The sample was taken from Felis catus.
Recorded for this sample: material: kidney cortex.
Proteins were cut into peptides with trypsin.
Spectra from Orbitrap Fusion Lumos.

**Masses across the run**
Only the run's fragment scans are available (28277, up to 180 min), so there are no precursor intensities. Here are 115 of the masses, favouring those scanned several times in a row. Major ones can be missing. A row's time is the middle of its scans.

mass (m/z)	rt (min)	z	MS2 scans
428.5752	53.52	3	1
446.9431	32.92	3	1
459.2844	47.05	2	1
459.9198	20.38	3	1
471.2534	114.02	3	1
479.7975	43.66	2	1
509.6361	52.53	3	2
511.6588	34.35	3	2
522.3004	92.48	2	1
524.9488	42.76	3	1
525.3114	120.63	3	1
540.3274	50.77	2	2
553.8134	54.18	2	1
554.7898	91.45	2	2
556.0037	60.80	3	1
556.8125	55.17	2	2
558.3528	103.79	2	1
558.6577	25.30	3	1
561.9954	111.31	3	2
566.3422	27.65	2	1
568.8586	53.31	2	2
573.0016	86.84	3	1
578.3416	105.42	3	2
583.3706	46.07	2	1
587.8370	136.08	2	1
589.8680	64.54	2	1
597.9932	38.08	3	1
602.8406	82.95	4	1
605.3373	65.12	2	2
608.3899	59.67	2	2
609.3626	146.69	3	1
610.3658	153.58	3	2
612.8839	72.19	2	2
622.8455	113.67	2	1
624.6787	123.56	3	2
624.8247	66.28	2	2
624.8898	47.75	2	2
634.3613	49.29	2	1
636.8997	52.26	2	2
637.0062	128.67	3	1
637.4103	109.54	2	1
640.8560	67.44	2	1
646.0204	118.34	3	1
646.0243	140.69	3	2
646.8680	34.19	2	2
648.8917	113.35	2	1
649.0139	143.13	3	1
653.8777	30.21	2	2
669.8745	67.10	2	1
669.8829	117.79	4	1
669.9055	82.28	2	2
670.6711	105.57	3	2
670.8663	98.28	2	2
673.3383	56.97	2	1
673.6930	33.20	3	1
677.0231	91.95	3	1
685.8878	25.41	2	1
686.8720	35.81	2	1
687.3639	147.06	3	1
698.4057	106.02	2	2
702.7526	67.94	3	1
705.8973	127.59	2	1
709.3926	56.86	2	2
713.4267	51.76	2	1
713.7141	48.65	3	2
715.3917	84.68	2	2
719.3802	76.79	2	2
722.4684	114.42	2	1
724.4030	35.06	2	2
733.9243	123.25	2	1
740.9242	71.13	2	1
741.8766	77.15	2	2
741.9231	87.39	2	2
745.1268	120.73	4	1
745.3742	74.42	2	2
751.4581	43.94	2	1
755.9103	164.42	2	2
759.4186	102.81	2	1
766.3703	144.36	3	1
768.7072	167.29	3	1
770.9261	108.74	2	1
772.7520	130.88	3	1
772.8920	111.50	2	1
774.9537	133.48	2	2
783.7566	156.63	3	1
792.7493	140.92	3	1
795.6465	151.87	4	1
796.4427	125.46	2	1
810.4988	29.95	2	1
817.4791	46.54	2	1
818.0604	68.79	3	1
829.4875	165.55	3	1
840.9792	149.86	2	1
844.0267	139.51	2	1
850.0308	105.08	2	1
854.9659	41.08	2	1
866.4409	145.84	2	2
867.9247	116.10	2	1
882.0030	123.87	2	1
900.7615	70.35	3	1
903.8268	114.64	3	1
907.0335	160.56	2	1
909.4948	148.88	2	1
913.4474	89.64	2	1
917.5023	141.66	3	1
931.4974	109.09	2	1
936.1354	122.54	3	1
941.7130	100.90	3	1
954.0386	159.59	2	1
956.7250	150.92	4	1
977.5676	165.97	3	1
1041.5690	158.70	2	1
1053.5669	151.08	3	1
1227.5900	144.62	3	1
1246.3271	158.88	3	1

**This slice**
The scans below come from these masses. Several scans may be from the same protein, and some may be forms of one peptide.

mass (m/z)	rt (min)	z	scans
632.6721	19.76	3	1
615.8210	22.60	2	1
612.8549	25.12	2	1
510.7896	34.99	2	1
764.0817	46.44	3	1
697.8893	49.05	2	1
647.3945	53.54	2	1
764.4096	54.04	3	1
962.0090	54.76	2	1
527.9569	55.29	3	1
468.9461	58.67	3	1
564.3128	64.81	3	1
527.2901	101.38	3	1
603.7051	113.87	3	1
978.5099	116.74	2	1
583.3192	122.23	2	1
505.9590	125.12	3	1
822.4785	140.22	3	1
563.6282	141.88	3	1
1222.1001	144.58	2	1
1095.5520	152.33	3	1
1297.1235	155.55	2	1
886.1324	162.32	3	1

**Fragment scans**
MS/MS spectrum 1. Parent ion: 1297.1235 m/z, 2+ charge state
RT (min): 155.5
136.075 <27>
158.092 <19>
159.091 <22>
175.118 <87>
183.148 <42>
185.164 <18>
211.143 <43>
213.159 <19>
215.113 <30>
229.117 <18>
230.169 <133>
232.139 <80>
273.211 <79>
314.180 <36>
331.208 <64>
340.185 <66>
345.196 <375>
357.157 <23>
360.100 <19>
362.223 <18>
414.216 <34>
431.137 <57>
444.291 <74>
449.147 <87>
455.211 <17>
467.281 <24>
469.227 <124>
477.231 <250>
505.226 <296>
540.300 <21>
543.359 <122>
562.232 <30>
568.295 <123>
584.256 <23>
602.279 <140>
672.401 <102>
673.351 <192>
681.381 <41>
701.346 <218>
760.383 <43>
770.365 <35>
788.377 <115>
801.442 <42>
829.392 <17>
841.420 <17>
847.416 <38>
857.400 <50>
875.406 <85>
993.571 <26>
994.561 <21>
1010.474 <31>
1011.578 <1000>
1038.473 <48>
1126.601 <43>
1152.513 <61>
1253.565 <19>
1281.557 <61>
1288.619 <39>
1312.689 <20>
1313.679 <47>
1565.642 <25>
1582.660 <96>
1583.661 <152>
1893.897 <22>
Likeliest peptide: [+229.1629]-DC[+57.0215]PVSSYNEWDPLEEVIVGR - 99%
Source protein: Glycine amidinotransferase (GATM, A0ABI8A4C5)
Peak labels: Imm-Y 136.075, y1-NH3 158.092, Imm-W 159.091, y1 175.118, PL-CO internal 183.148, VI-CO internal 185.164, PL internal 211.143, VI internal 213.159, y2-NH3 215.113, EV internal 229.117, intact tag 230.169, y2 232.139, y3-NH3 314.180, y3 331.208, PLE internal 340.185, b1 345.196, C[+57.0215]PV internal 357.157, y4 444.291, DPLE internal 455.211, PLEE internal 469.227, a2 477.231, b2 505.226, y5 543.359, PLEEV internal 568.295, b3 602.279, y6 672.401, a4 673.351, PLEEVI internal 681.381, b4 701.346, a5 760.383, b5-H2O 770.365, b5 788.377, y7 801.442, a6 847.416, b6-H2O 857.400, b6 875.406, y9-H2O 993.571, y9-NH3 994.561, a7 1010.474, y9 1011.578, b7 1038.473, y10 1126.601, b8 1152.513, a9 1253.565, b9 1281.557, y11 1312.689, b11-NH3 1565.642, b11 1582.660, b11 isotope 1583.661

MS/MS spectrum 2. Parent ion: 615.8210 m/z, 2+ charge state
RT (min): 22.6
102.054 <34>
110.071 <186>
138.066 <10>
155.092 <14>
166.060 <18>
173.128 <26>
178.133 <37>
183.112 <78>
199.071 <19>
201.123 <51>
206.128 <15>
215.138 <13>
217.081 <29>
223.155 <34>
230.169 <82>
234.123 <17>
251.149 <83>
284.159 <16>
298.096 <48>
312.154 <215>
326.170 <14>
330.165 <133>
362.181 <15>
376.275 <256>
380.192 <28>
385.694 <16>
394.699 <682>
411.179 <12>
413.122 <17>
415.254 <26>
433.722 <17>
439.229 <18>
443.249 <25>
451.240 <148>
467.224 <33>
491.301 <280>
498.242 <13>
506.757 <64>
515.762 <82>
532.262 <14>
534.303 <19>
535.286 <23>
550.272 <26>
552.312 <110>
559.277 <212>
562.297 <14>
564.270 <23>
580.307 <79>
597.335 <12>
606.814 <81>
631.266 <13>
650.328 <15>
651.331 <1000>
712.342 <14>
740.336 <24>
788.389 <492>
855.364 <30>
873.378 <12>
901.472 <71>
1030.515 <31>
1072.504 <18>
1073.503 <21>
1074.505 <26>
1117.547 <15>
Likeliest peptide: LSELHC[+57.0215]DK[+229.1629] - 99%
Source protein: Hemoglobin subunit beta-A/B (HBB, P07412) (or a close relative)
Peak labels: Imm-E 102.054, Imm-H 110.071, a2 173.128, b2-H2O 183.112, SE-H2O internal 199.071, b2 201.123, SE internal 217.081, LH-CO internal 223.155, intact tag 230.169, LH internal 251.149, HC[+57.0215] internal 298.096, b3-H2O 312.154, b3 330.165, ELH-H2O internal 362.181, y1 376.275, ELH internal 380.192, y4-H2O^2+ 385.694, y4^2+ 394.699, LHC[+57.0215] internal 411.179, HC[+57.0215]D internal 413.122, a4 415.254, b4 443.249, y5^2+ 451.240, SELH internal 467.224, y2 491.301, y6-H2O^2+ 506.757, y6^2+ 515.762, y7-H2O^2+ 550.272, a5 552.312, y7^2+ 559.277, b5-H2O 562.297, b5 580.307, parent-H2O^2+ 606.814, y3 651.331, a6 712.342, b6 740.336, y4 788.389, b7 855.364, y5 901.472, y6 1030.515, y7 1117.547

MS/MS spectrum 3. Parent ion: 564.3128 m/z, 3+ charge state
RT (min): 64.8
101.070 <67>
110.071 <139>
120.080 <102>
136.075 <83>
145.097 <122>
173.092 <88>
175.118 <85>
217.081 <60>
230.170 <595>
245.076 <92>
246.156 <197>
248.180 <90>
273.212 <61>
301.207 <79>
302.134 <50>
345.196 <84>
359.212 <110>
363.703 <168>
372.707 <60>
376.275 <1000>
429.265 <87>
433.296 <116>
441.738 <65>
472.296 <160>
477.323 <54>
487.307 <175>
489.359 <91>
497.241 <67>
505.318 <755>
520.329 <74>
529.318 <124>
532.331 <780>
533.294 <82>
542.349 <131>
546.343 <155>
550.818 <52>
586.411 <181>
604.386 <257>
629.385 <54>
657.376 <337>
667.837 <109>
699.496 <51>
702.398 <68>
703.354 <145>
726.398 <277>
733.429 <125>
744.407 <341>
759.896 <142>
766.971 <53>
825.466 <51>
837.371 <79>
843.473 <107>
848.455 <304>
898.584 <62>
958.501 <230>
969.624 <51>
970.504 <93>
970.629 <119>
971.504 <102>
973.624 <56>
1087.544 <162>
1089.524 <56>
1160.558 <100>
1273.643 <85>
Likeliest peptide: [+229.1629]-EIGQSVDEVEK[+229.1629] - 99%
Source protein: Spectrin beta chain (SPTBN1, A0ABI7VRP5)
Peak labels: Imm-Q 101.070, DE-CO internal 217.081, intact tag 230.170, DE internal 245.076, SVD internal 302.134, b1 359.212, y1 376.275, b2 472.296, y2-H2O 487.307, y2 505.318, b3 529.318, y3 604.386, a4 629.385, b4 657.376, b5-H2O 726.398, y4 733.429, b5 744.407, b6-H2O 825.466, b6 843.473, y5 848.455, b7 958.501, b8 1087.544

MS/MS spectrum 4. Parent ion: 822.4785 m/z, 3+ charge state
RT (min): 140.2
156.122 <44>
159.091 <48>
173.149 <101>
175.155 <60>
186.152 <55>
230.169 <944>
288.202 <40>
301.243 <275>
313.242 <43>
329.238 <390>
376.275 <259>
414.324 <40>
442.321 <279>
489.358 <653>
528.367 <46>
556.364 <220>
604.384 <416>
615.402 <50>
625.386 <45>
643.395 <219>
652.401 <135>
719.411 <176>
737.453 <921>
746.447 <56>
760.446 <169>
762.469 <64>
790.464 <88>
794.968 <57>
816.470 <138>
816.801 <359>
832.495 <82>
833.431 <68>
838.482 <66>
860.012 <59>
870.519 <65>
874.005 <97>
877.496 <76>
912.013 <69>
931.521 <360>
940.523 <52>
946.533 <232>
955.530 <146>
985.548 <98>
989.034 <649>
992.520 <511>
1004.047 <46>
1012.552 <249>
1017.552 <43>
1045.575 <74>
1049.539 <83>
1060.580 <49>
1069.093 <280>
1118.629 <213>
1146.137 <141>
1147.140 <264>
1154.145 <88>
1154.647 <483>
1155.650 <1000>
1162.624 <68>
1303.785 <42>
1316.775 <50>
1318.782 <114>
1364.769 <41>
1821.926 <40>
Likeliest peptide: [+229.1629]-VLNSFSDGLK[+229.1629]NIDDLK[+229.1629] - 99%
Source protein: Hemoglobin subunit beta-A/B (HBB, P07412) (or a close relative)
Peak labels: intact tag 230.169, a1 301.243, b1 329.238, y1 376.275, a2 414.324, b2 442.321, y2 489.358, a3 528.367, b3 556.364, y3 604.384, a4 615.402, b4-H2O 625.386, b4 643.395, y7^2+ 652.401, y4 719.411, y9^2+ 737.453, b10^2+ 760.446, a5 762.469, b5 790.464, y10^2+ 794.968, parent-H2O^3+ 816.470, parent-NH3^3+ 816.801, y5 832.495, y11^2+ 838.482, b12^2+ 874.005, b6 877.496, y12^2+ 912.013, b13^2+ 931.521, y6 946.533, y13^2+ 955.530, b14^2+ 989.034, b7 992.520, y14-NH3^2+ 1004.047, y14^2+ 1012.552, b15^2+ 1045.575, b8 1049.539, y15-NH3^2+ 1060.580, y15^2+ 1069.093, b9 1162.624, y7 1303.785

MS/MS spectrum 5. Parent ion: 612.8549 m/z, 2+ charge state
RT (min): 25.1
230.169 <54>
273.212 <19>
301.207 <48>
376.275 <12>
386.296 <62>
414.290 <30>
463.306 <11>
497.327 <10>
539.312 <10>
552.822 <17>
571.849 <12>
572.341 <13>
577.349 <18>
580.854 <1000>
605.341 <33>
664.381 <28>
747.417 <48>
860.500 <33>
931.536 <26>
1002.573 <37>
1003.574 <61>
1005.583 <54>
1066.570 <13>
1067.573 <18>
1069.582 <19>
Likeliest peptide: [+229.1629]-AIM[+15.9949]SNSK[+229.1629] - 90%
Source protein: a variant or close relative of Hemoglobin subunit beta-A/B (HBB, P07412)
Peak labels: intact tag 230.169, a1 273.212, b1 301.207, y1 376.275, a2 386.296, b2 414.290, y2 463.306, b3-CH4SO 497.327, y3 577.349, parent-CH4SO^2+ 580.854, y4 664.381, y5-CH4SO 747.417, y6-CH4SO 860.500

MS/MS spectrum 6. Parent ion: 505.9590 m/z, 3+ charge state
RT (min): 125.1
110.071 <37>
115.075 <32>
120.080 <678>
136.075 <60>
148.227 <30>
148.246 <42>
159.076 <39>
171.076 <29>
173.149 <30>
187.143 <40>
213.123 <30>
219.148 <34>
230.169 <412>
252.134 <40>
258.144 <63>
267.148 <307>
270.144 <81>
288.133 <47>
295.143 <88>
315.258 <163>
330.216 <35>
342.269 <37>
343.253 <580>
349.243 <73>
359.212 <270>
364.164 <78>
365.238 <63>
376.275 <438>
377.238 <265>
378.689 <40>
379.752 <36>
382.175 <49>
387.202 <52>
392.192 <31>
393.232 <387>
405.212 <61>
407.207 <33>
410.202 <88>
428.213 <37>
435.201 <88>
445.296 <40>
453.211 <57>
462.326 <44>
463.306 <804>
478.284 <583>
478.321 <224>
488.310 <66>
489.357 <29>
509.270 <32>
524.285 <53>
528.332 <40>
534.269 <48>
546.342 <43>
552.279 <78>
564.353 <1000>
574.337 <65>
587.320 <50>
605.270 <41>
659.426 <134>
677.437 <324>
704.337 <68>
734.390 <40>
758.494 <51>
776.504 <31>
Likeliest peptide: FFSAVSTVLTSK[+229.1629] - 99%
Source protein: Hemoglobin subunit alpha (HBA, P07405) (or a close relative)
Peak labels: Imm-F 120.080, SA internal 159.076, intact tag 230.169, SAV internal 258.144, a2 267.148, b2 295.143, y4-H2O^2+ 330.216, b3-H2O 364.164, y1 376.275, y5-H2O^2+ 379.752, b3 382.175, FSAV internal 405.212, b4-H2O 435.201, y2-H2O 445.296, b4 453.211, y2 463.306, a5 524.285, b5-H2O 534.269, y3-H2O 546.342, b5 552.279, y3 564.353, y4-H2O 659.426, y4 677.437, y5-H2O 758.494, y5 776.504

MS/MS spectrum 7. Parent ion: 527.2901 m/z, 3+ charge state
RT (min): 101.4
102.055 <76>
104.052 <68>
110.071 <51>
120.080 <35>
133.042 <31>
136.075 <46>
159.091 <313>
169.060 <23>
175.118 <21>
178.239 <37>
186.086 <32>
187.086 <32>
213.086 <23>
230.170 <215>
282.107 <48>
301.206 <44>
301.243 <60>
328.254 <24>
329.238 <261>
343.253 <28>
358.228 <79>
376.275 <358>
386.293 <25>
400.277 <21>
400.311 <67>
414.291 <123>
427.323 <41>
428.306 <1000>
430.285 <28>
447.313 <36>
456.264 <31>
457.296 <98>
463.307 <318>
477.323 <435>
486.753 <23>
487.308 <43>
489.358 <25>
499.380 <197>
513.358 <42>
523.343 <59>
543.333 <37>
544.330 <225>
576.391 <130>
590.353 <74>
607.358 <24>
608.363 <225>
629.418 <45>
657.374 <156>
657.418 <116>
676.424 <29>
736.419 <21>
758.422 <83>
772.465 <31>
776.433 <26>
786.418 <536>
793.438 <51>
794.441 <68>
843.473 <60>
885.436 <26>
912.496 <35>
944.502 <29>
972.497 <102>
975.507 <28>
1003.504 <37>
Likeliest peptide: [+229.1629]-QVAEEWMTK[+229.1629] - 99%
Source protein: N-acetylneuraminate lyase (NPL, A0ABI7WEC0)
Peak labels: Imm-E 102.055, Imm-M 104.052, Imm-W 159.091, intact tag 230.170, b1 358.228, y1 376.275, b2 457.296, y2 477.323, y3-H2O 590.353, y3 608.363, b4 657.374, a5 758.422, y4-H2O 776.433, b5 786.418, y4 794.441, a6 944.502, b6 972.497

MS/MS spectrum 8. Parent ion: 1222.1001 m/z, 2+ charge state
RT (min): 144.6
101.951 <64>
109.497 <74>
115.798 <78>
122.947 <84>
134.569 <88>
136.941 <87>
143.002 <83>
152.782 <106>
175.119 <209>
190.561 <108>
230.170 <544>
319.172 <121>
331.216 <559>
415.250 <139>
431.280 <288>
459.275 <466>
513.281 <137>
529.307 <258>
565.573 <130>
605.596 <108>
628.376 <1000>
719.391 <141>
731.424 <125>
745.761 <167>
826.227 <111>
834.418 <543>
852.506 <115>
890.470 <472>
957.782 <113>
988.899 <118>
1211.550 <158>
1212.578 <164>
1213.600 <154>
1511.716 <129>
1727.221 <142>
Likeliest peptide: [+229.1629]-TQPYDVYDQVDFDVPIGSR - 99%
Source protein: NADH dehydrogenase [ubiquinone] iron-sulfur protein 2, mitochondrial (NDUFS2, A0ABI7XZL4)
Peak labels: y1 175.119, intact tag 230.170, y3 319.172, b1 331.216, a2 431.280, b2 459.275, y5 529.307, y6 628.376, b4 719.391, b5 834.418, y8 890.470

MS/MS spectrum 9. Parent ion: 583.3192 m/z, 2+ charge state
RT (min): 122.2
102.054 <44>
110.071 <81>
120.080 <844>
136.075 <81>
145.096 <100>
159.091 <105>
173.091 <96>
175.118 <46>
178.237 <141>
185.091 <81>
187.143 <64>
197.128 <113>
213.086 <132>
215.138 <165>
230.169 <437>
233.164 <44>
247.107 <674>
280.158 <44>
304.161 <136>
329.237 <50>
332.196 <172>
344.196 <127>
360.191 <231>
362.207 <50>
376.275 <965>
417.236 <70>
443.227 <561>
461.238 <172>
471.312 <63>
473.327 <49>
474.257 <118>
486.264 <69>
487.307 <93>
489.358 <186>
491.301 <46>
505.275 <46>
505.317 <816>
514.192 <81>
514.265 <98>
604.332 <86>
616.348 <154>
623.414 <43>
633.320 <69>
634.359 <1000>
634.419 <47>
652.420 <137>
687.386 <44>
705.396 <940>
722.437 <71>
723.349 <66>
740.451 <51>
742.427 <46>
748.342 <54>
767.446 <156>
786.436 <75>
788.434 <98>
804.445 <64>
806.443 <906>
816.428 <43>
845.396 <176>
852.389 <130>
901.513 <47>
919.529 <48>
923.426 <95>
Likeliest peptide: [+42.0106]-GFLTAEEK[+229.1629] - 99%
Source protein: Hemoglobin subunit beta-A/B (HBB, P07412) (or a close relative)
Peak labels: Imm-E 102.054, Imm-F 120.080, TA-CO internal 145.096, TA internal 173.091, LT-CO internal 187.143, LT-H2O internal 197.128, LT internal 215.138, intact tag 230.169, b2 247.107, a3 332.196, y4-H2O^2+ 344.196, b3 360.191, FLT internal 362.207, y1 376.275, b4-H2O 443.227, b4 461.238, y2-H2O 487.307, y2 505.317, b5-H2O 514.265, y3-H2O 616.348, y3 634.359, y4-H2O 687.386, y4 705.396, y5-H2O 788.434, y5 806.443, y6-H2O 901.513, y6 919.529

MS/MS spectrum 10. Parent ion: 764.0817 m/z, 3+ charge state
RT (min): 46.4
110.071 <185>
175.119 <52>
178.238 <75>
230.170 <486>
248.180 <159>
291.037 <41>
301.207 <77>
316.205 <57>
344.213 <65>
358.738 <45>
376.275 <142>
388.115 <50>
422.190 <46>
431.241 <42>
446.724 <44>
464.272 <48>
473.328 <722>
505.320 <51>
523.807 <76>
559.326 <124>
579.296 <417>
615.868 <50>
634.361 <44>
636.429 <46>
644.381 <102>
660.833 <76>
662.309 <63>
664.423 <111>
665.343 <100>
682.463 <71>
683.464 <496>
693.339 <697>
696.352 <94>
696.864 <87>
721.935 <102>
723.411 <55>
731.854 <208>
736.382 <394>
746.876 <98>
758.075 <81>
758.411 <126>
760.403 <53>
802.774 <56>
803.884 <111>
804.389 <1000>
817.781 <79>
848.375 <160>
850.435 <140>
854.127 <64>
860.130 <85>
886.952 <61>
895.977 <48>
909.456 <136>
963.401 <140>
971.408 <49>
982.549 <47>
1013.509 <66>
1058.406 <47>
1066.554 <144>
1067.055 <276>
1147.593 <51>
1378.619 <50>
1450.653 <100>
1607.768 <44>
Likeliest peptide: [+229.1629]-NSC[+57.0215]AADDK[+229.1629]ATDPLPK[+229.1629] - 99%
Source protein: Glycine amidinotransferase (GATM, A0ABI8A4C5)
Peak labels: intact tag 230.170, b1 344.213, y1 376.275, b2 431.241, y2 473.328, b8^2+ 660.833, b4 662.309, y8^2+ 664.423, y4 683.464, b9^2+ 696.352, y9^2+ 721.935, b10^2+ 746.876, parent-H2O^3+ 758.075, parent-NH3^3+ 758.411, b11^2+ 804.389, b6 848.375, b13^2+ 909.456, b7 963.401, b11 1607.768

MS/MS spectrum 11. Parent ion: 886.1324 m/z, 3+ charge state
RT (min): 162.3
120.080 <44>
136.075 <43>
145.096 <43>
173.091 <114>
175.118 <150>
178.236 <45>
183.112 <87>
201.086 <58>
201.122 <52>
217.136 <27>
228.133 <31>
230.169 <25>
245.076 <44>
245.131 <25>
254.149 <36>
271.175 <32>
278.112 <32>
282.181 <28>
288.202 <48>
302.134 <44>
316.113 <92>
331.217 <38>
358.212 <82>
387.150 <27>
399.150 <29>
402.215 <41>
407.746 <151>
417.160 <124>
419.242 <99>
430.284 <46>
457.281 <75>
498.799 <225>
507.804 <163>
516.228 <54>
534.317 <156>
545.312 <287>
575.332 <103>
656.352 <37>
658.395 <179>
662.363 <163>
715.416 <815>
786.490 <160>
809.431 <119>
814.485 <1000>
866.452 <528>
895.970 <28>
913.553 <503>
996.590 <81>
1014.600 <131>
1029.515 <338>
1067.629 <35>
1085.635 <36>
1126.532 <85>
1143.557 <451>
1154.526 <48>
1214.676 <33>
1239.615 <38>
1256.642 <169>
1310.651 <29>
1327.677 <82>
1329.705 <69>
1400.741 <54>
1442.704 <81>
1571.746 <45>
Likeliest peptide: [+229.1629]-TVDIGVVTAEDALNYGFSGVMLR - 99%
Source protein: NADH dehydrogenase [ubiquinone] iron-sulfur protein 2, mitochondrial (NDUFS2, A0ABI7XZL4)
Peak labels: Imm-F 120.080, Imm-Y 136.075, TA-CO internal 145.096, TA internal 173.091, y1 175.118, VT-H2O internal 183.112, AE internal 201.086, VT internal 201.122, ML-CO internal 217.136, LN internal 228.133, intact tag 230.169, ED internal 245.076, ML internal 245.131, y2-NH3 271.175, NY internal 278.112, y2 288.202, TAE internal 302.134, AED internal 316.113, b1 331.217, AEDA internal 387.150, y3-NH3 402.215, TAED internal 417.160, y3 419.242, b2 430.284, b3 545.312, y5 575.332, b4 658.395, y6 662.363, b5 715.416, a6 786.490, y7 809.431, b6 814.485, y8 866.452, b7 913.553, b8-H2O 996.590, b8 1014.600, y9 1029.515, b9-H2O 1067.629, b9 1085.635, y10-NH3 1126.532, y10 1143.557, b10 1214.676, y11-NH3 1239.615, y11 1256.642, y12-NH3 1310.651, y12 1327.677, b11 1329.705, b12 1400.741, y13 1442.704, y14 1571.746

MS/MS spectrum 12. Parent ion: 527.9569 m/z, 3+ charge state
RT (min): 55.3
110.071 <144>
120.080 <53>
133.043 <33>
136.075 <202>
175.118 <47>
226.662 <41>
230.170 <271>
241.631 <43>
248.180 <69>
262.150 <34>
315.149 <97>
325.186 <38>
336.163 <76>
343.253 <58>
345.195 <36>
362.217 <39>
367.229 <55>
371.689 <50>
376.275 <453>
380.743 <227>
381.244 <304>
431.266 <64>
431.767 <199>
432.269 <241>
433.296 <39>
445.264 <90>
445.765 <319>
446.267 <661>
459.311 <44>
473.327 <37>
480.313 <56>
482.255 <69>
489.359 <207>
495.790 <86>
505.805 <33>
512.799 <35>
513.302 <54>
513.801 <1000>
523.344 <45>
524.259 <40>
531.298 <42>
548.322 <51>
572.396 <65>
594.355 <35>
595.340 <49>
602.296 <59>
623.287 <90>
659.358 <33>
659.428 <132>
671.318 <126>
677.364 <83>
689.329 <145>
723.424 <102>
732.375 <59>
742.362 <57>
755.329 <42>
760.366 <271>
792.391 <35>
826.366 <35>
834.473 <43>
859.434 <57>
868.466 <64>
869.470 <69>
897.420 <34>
Likeliest peptide: [+229.1629]-DEQSAVSM[+15.9949]LK[+229.1629] - 99%
Source protein: Spectrin beta chain (SPTBN1, A0ABI7VRP5)
Peak labels: intact tag 230.170, b1 345.195, y4^2+ 362.217, y1 376.275, y2 489.359, y3-CH4SO 572.396, b3 602.296, y4-CH4SO 659.428, b4-H2O 671.318, b4 689.329, y4 723.424, a5 732.375, b5-H2O 742.362, b5 760.366, b6 859.434

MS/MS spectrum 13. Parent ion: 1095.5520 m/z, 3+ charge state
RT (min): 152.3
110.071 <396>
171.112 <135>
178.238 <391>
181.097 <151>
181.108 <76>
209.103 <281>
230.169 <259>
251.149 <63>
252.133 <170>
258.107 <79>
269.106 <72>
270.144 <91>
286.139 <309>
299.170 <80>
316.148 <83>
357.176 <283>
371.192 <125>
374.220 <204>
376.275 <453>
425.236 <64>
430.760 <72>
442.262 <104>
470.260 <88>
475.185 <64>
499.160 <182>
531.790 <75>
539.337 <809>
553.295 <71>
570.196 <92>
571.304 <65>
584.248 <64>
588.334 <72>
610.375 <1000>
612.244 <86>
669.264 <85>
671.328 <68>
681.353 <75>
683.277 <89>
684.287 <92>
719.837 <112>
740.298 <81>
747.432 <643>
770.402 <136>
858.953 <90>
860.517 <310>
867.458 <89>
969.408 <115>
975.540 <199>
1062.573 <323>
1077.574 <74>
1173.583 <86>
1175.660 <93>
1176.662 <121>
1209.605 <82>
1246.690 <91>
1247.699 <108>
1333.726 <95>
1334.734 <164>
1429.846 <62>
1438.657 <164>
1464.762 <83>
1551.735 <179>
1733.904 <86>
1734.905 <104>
Likeliest peptide: VADALTQAVAHMDDLPTAMSALSDLHAYK[+229.1629] - 99%
Source protein: Hemoglobin subunit alpha (HBA, P07405) (or a close relative)
Peak labels: Imm-H 110.071, b2 171.112, AH-CO internal 181.108, AH internal 209.103, intact tag 230.169, LH internal 251.149, PTA-H2O internal 252.133, ADA internal 258.107, HM internal 269.106, PTA internal 270.144, b3 286.139, QAV internal 299.170, LSD internal 316.148, b4 357.176, ADAL internal 371.192, y4^2+ 374.220, y1 376.275, y5^2+ 430.760, a5 442.262, b5 470.260, MDDL internal 475.185, HMDD internal 499.160, y7^2+ 531.790, y2 539.337, b6-H2O 553.295, b6 571.304, y8^2+ 588.334, y3 610.375, b7-H2O 681.353, b14^2+ 719.837, y4 747.432, b8 770.402, y5 860.517, y14^2+ 867.458, y6 975.540, y7 1062.573, b11 1077.574, y8 1175.660, y8 isotope 1176.662, y9 1246.690, y9 isotope 1247.699, y10 1333.726, b14 1438.657, y11 1464.762, b15 1551.735, y14 1733.904, y14 isotope 1734.905

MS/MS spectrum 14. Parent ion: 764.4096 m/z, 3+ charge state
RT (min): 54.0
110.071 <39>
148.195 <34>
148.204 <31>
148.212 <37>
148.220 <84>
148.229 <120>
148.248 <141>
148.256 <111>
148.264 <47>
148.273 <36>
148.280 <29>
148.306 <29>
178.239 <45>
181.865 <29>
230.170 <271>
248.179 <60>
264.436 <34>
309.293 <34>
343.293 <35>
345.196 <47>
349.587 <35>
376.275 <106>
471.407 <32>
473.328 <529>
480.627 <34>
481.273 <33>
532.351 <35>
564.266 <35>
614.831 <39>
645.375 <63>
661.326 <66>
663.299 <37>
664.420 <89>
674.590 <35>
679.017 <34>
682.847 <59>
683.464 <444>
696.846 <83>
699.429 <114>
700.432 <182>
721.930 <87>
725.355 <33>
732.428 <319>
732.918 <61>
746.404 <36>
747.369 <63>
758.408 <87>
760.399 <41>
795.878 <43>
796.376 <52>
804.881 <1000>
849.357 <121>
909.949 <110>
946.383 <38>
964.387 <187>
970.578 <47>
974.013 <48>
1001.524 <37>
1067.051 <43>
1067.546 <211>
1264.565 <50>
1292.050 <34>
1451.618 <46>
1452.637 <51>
Relative to scan 10, this peptide measures about 0.98 Da heavier. Shared peaks include that scan's y1, y2, y4, y8^2+ and y9^2+. Shifted by that mass, divided by the ion's charge: that scan's b1 to 345.196, b4 to 663.299, b6 to 849.357, b7 to 964.387, b8^2+ to 661.326.
Likeliest peptide: [+229.1629]-N[+0.9840]SC[+57.0215]AADDK[+229.1629]ATDPLPK[+229.1629] - 99%
Source protein: Glycine amidinotransferase (GATM, A0ABI8A4C5)
Peak labels: intact tag 230.170, b1 345.196, y1 376.275, y2 473.328, a3 564.266, DK[+229.1629]AT internal 645.375, b8^2+ 661.326, b4 663.299, y8^2+ 664.420, y4 683.464, b9^2+ 696.846, y9^2+ 721.930, b10^2+ 747.369, parent-H2O^3+ 758.408, b11-H2O^2+ 795.878, b11-H2O^2+ isotope 796.376, b11^2+ 804.881, b6 849.357, b13^2+ 909.949, b7-H2O 946.383, b7 964.387, y7 970.578, y14^2+ 974.013

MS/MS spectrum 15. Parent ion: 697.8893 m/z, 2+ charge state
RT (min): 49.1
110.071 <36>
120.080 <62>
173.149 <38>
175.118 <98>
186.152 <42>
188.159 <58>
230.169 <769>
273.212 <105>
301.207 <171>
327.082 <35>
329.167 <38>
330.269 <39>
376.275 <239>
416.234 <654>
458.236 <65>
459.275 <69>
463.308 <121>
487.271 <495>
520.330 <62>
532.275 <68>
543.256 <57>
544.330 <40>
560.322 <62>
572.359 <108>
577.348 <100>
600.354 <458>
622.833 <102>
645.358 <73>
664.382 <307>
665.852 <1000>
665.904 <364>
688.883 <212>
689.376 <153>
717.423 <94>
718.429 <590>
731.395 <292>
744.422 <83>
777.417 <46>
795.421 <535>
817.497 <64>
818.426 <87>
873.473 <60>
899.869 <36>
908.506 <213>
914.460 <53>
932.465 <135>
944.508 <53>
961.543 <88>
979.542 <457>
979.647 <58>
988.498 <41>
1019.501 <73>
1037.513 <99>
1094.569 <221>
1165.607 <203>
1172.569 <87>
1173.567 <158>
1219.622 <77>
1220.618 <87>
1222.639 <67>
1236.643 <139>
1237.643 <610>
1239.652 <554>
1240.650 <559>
Compared with scan 5, the neutral mass is about 170.07 Da heavier. The peaks in common include scan 5's b1, y1, y2, y3 and y4.
Likeliest peptide: [+229.1629]-ADAIMSNSK[+229.1629] - 99%
Source protein: a variant or close relative of Hemoglobin subunit beta-A/B (HBB, P07412)
Peak labels: intact tag 230.169, a1 273.212, b1 301.207, y1 376.275, b2 416.234, a3 459.275, y2 463.308, b3 487.271, y3-NH3 560.322, a4 572.359, y3 577.348, b4 600.354, y4 664.382, parent-H2O^2+ 688.883, parent-NH3^2+ 689.376, b5 731.395, y5-H2O 777.417, y5 795.421, b6 818.426, y6 908.506, b7-H2O 914.460, b7 932.465, y7 979.542, b8 1019.501, y8 1094.569

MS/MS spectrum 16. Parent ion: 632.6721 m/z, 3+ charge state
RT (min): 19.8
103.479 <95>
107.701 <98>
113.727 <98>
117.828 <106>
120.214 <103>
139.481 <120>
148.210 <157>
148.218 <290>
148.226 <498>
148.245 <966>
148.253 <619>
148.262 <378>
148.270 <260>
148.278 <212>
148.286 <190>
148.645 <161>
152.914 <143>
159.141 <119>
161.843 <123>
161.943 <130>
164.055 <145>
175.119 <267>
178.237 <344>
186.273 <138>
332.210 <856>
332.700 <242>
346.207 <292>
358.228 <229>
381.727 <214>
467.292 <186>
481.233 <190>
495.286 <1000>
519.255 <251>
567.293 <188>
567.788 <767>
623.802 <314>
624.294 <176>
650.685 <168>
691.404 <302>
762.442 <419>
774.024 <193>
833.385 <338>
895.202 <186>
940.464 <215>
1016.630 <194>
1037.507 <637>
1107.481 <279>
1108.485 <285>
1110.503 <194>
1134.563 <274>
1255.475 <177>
Likeliest peptide: [+229.1629]-QHPVAPPAQSHN[+0.9840]QVR - 60% / [+229.1629]-QHPVAPPAQ[+0.9840]SHNQVR - 20% / [+229.1629]-QHPVAPPAQSHNQ[+0.9840]VR - 15%
The doubt is over which residue is modified.
Source protein: Zyxin (ZYX, A0ABI7YCF8)
Peak labels, assuming the first: y1 175.119, b4^2+ 346.207, b1 358.228, b5^2+ 381.727, a2 467.292, b2 495.286, y9^2+ 519.255, y10^2+ 567.788, b4 691.404, b5 762.442, y8 940.464, y9 1037.507, y10 1134.563

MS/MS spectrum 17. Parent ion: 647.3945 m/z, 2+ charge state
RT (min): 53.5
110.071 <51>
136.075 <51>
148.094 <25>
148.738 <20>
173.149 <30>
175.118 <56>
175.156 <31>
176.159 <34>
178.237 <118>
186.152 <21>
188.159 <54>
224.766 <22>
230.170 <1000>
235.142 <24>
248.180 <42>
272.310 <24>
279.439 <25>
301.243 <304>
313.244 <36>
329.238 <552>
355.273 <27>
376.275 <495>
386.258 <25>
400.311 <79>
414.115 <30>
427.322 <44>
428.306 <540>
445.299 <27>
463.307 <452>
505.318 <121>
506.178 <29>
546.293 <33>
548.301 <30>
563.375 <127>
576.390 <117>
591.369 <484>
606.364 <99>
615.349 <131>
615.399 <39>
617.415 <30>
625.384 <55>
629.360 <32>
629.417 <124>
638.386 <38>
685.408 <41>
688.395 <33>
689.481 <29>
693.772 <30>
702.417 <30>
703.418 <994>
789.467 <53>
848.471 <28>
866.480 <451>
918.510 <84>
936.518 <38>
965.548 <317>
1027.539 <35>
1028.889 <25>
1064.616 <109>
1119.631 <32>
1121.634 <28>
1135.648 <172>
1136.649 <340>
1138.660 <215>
Likeliest peptide: not identified

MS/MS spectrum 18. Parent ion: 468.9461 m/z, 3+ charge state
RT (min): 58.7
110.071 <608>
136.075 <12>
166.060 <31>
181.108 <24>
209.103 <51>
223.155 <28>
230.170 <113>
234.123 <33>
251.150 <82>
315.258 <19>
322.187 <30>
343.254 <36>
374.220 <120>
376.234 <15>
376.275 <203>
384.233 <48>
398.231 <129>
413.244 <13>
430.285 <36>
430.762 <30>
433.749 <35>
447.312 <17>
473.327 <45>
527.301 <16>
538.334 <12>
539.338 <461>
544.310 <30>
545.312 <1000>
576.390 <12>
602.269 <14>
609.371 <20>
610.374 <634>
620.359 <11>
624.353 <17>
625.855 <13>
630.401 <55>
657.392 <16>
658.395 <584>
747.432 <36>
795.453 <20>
Against scan 13, this peptide measures about 1879.82 Da lighter. Shared peaks include scan 13's y1, y2, y3, y4, y4^2+ and y5^2+.
Likeliest peptide: [+229.1629]-LSDLHAYK[+229.1629] - 99%
Source protein: Hemoglobin subunit alpha (HBA, P07405) (or a close relative)
Peak labels: Imm-H 110.071, Imm-Y 136.075, HA-CO internal 181.108, HA internal 209.103, LH-CO internal 223.155, intact tag 230.170, LH internal 251.150, a1 315.258, LHA internal 322.187, b1 343.254, y4^2+ 374.220, y1 376.275, b5^2+ 398.231, b2 430.285, y5^2+ 430.762, b6^2+ 433.749, b3-H2O 527.301, y2 539.338, b3 545.312, y3 610.374, a4 630.401, b4 658.395, y4 747.432, b5 795.453

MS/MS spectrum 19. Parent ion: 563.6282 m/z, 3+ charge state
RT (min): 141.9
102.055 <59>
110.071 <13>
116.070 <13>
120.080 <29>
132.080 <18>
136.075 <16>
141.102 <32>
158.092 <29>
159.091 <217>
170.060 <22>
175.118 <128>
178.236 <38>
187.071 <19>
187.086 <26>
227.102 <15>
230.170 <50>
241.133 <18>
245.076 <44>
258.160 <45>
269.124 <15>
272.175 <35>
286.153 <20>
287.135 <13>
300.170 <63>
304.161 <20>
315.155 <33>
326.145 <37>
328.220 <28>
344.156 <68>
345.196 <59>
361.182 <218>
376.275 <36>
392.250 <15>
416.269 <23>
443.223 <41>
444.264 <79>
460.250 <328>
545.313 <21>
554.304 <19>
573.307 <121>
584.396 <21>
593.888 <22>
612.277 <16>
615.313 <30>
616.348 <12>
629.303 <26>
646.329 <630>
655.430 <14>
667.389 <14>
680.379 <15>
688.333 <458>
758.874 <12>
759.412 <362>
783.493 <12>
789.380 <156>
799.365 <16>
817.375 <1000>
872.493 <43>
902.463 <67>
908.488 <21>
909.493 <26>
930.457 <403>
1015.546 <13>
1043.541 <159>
Likeliest peptide: [+229.1629]-DVEDEILWVGER - 99%
Source protein: Spectrin beta chain (SPTBN1, A0ABI7VRP5)
Peak labels: Imm-E 102.055, y1-NH3 158.092, Imm-W 159.091, y1 175.118, GE internal 187.071, intact tag 230.170, ED internal 245.076, LW-CO internal 272.175, y2-H2O 286.153, y2-NH3 287.135, LW internal 300.170, y2 304.161, y5-NH3^2+ 315.155, y3-NH3 344.156, b1 345.196, y3 361.182, a2 416.269, y4-NH3 443.223, b2 444.264, y4 460.250, a3 545.313, b3 573.307, y5-NH3 629.303, y5 646.329, b4 688.333, y6 759.412, a5 789.380, b5-H2O 799.365, b5 817.375, y7 872.493, a6 902.463, b6 930.457, a7 1015.546, b7 1043.541

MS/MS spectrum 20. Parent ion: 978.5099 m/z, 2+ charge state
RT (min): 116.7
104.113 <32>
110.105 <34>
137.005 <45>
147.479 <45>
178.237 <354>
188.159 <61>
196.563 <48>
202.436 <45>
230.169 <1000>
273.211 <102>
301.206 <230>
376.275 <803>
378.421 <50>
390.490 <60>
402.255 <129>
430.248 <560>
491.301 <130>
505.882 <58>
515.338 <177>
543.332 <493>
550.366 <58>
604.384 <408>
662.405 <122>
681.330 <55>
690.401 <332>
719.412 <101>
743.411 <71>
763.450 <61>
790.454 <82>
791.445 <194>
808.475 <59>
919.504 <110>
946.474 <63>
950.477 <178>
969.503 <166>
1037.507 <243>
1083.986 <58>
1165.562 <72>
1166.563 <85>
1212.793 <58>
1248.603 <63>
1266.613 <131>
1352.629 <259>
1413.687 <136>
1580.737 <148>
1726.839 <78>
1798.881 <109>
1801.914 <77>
Likeliest peptide: [+229.1629]-AELFTQSC[+57.0215]ADLDK[+229.1629] - 99%
Source protein: Spectrin beta chain (SPTBN1, A0ABI7VRP5)
Peak labels: intact tag 230.169, a1 273.211, b1 301.206, y1 376.275, a2 402.255, b2 430.248, y2 491.301, a3 515.338, b3 543.332, y3 604.384, a4 662.405, b4 690.401, y4 719.412, a5 763.450, y5 790.454, b5 791.445, b6 919.504, y6 950.477, parent-H2O^2+ 969.503, y7 1037.507, y8 1165.562, b8 1166.563, y9-H2O 1248.603, y9 1266.613, b10 1352.629, y10 1413.687, b12 1580.737

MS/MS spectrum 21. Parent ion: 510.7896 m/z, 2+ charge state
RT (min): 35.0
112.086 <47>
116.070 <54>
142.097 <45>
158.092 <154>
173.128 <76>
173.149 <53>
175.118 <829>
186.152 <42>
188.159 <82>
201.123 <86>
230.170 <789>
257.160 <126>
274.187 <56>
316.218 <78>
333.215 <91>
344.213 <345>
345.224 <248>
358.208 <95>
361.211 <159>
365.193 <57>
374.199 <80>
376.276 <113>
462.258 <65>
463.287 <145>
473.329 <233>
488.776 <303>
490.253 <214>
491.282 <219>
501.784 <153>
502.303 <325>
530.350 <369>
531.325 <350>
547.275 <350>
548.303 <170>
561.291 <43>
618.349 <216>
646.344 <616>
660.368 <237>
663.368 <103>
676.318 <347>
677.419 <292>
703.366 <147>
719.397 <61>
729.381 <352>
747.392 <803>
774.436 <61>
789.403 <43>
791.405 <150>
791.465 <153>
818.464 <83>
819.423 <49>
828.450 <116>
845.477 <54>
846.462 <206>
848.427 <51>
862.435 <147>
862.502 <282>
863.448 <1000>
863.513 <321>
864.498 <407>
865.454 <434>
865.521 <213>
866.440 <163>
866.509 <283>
Likeliest peptide: [+229.1629]-MEGVTVR - 99%
Source protein: Glycine amidinotransferase (GATM, A0ABI8A4C5)
Peak labels: Imm-R-NH3 112.086, y1-NH3 158.092, y1 175.118, intact tag 230.170, y2-NH3 257.160, y2 274.187, a1 333.215, y3-NH3 358.208, b1 361.211, a2 462.258, b2 490.253, parent-H2O^2+ 501.784, y5 531.325, b3 547.275, a4 618.349, b4 646.344, y6 660.368, a5 719.397, b5-H2O 729.381, b5 747.392, a6 818.464, b6-H2O 828.450, b6 846.462

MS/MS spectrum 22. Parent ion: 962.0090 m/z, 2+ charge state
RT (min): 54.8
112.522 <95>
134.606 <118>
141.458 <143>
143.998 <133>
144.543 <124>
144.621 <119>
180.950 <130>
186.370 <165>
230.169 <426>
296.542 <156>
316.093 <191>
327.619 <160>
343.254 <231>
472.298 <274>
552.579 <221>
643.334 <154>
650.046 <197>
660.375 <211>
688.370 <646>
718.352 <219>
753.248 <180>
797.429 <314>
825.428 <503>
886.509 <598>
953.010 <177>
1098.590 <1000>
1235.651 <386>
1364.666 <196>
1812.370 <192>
Likeliest peptide: [+229.1629]-LESEHPDQAQAILSR - 99%
Source protein: Spectrin beta chain (SPTBN1, A0ABI7VRP5)
Peak labels: intact tag 230.169, b1 343.254, b2 472.298, a4 660.375, b4 688.370, b11^2+ 718.352, b5 825.428, y8 886.509, parent-H2O^2+ 953.010, y10 1098.590, y11 1235.651, b10 1364.666

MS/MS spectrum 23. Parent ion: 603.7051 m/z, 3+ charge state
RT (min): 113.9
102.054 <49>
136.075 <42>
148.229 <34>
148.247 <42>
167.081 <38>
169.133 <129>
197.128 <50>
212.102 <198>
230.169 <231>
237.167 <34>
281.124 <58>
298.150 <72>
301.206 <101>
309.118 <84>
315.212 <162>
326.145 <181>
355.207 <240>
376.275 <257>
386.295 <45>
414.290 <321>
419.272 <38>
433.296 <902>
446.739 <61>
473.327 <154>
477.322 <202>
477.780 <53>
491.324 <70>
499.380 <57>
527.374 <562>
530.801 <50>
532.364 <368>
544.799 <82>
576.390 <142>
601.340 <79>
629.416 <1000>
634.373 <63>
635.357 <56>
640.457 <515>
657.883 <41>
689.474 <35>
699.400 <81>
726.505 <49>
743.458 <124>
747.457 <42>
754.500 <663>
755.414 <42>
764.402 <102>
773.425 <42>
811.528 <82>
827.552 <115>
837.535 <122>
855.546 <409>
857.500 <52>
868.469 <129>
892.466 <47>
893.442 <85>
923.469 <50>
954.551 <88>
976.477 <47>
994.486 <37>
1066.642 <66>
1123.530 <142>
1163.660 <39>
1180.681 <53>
Likeliest peptide: [+229.1629]-ALILNTPNNPVGK[+229.1629] - 99%
Source protein: Aminotransferase class I/classII large domain-containing protein (KYAT1, A0ABI8AII4)
Peak labels: PV-CO internal 169.133, PV internal 197.128, PN internal 212.102, intact tag 230.169, b1 301.206, y4^2+ 315.212, PNN internal 326.145, y1 376.275, a2 386.295, b2 414.290, y2 433.296, y7^2+ 477.780, a3 499.380, b3 527.374, y3 532.364, y4 629.416, b4 640.457, a5 726.505, y5 743.458, b5 754.500, a6 827.552, b6-H2O 837.535, b6 855.546, y6 857.500, y7 954.551, b8 1066.642, b9-NH3 1163.660, b9 1180.681
Probable second peptide in the scan: [+229.1629]-YELEETEIVTK[+229.1629] (3+, m/z 604.67): y2 477.322, y3 576.390, b3 635.357, y4 689.474, b4 764.402, b5 893.442, b6 994.486, b7 1123.530

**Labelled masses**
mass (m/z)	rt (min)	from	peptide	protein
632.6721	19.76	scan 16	[+229.1629]-QHPVAPPAQSHN[+0.9840]QVR (site uncertain)	ZYX
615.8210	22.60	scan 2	LSELHC[+57.0215]DK[+229.1629]	HBB (or a close relative)
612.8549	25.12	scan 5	[+229.1629]-AIM[+15.9949]SNSK[+229.1629]	a variant or close relative of HBB
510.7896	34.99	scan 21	[+229.1629]-MEGVTVR	GATM
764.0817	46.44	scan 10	[+229.1629]-NSC[+57.0215]AADDK[+229.1629]ATDPLPK[+229.1629]	GATM
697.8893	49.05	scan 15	[+229.1629]-ADAIMSNSK[+229.1629]	a variant or close relative of HBB
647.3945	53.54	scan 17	unassigned	-
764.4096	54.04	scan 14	[+229.1629]-N[+0.9840]SC[+57.0215]AADDK[+229.1629]ATDPLPK[+229.1629]	GATM
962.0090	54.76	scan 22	[+229.1629]-LESEHPDQAQAILSR	SPTBN1
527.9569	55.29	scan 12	[+229.1629]-DEQSAVSM[+15.9949]LK[+229.1629]	SPTBN1
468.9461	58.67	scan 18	[+229.1629]-LSDLHAYK[+229.1629]	HBA (or a close relative)
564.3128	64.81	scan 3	[+229.1629]-EIGQSVDEVEK[+229.1629]	SPTBN1
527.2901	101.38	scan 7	[+229.1629]-QVAEEWMTK[+229.1629]	NPL
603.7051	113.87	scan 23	[+229.1629]-ALILNTPNNPVGK[+229.1629]	KYAT1
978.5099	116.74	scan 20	[+229.1629]-AELFTQSC[+57.0215]ADLDK[+229.1629]	SPTBN1
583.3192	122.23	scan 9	[+42.0106]-GFLTAEEK[+229.1629]	HBB (or a close relative)
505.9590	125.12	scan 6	FFSAVSTVLTSK[+229.1629]	HBA (or a close relative)
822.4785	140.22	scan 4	[+229.1629]-VLNSFSDGLK[+229.1629]NIDDLK[+229.1629]	HBB (or a close relative)
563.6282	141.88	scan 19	[+229.1629]-DVEDEILWVGER	SPTBN1
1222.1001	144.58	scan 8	[+229.1629]-TQPYDVYDQVDFDVPIGSR	NDUFS2
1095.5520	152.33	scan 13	VADALTQAVAHMDDLPTAMSALSDLHAYK[+229.1629]	HBA (or a close relative)
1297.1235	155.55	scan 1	[+229.1629]-DC[+57.0215]PVSSYNEWDPLEEVIVGR	GATM
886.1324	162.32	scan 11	[+229.1629]-TVDIGVVTAEDALNYGFSGVMLR	NDUFS2

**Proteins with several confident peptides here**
- Scans 1, 10, 14 and 21: 3 peptides of Glycine amidinotransferase (GATM, A0ABI8A4C5). These scans cover residues 80-114 and 168-174 of its 455 residues.
- Scans 2, 4, 5, 9 and 15: 5 peptides of Hemoglobin subunit beta-A/B (HBB, P07412) or of its close relatives.
- Scans 3, 12, 19, 20 and 22: 5 peptides of Spectrin beta chain (SPTBN1, A0ABI7VRP5). These scans cover residues 1009-1023, 1369-1381, 1480-1491, 1610-1619 and 2031-2041 of its 2351 residues.
- Scans 6, 13 and 18: 3 peptides of Hemoglobin subunit alpha (HBA, P07405). These scans cover residues 62-90 and 128-139 of its 141 residues.
- Scans 8 and 11: 2 peptides of NADH dehydrogenase [ubiquinone] iron-sulfur protein 2, mitochondrial (NDUFS2, A0ABI7XZL4). These scans cover residues 298-320 and 331-349 of its 489 residues.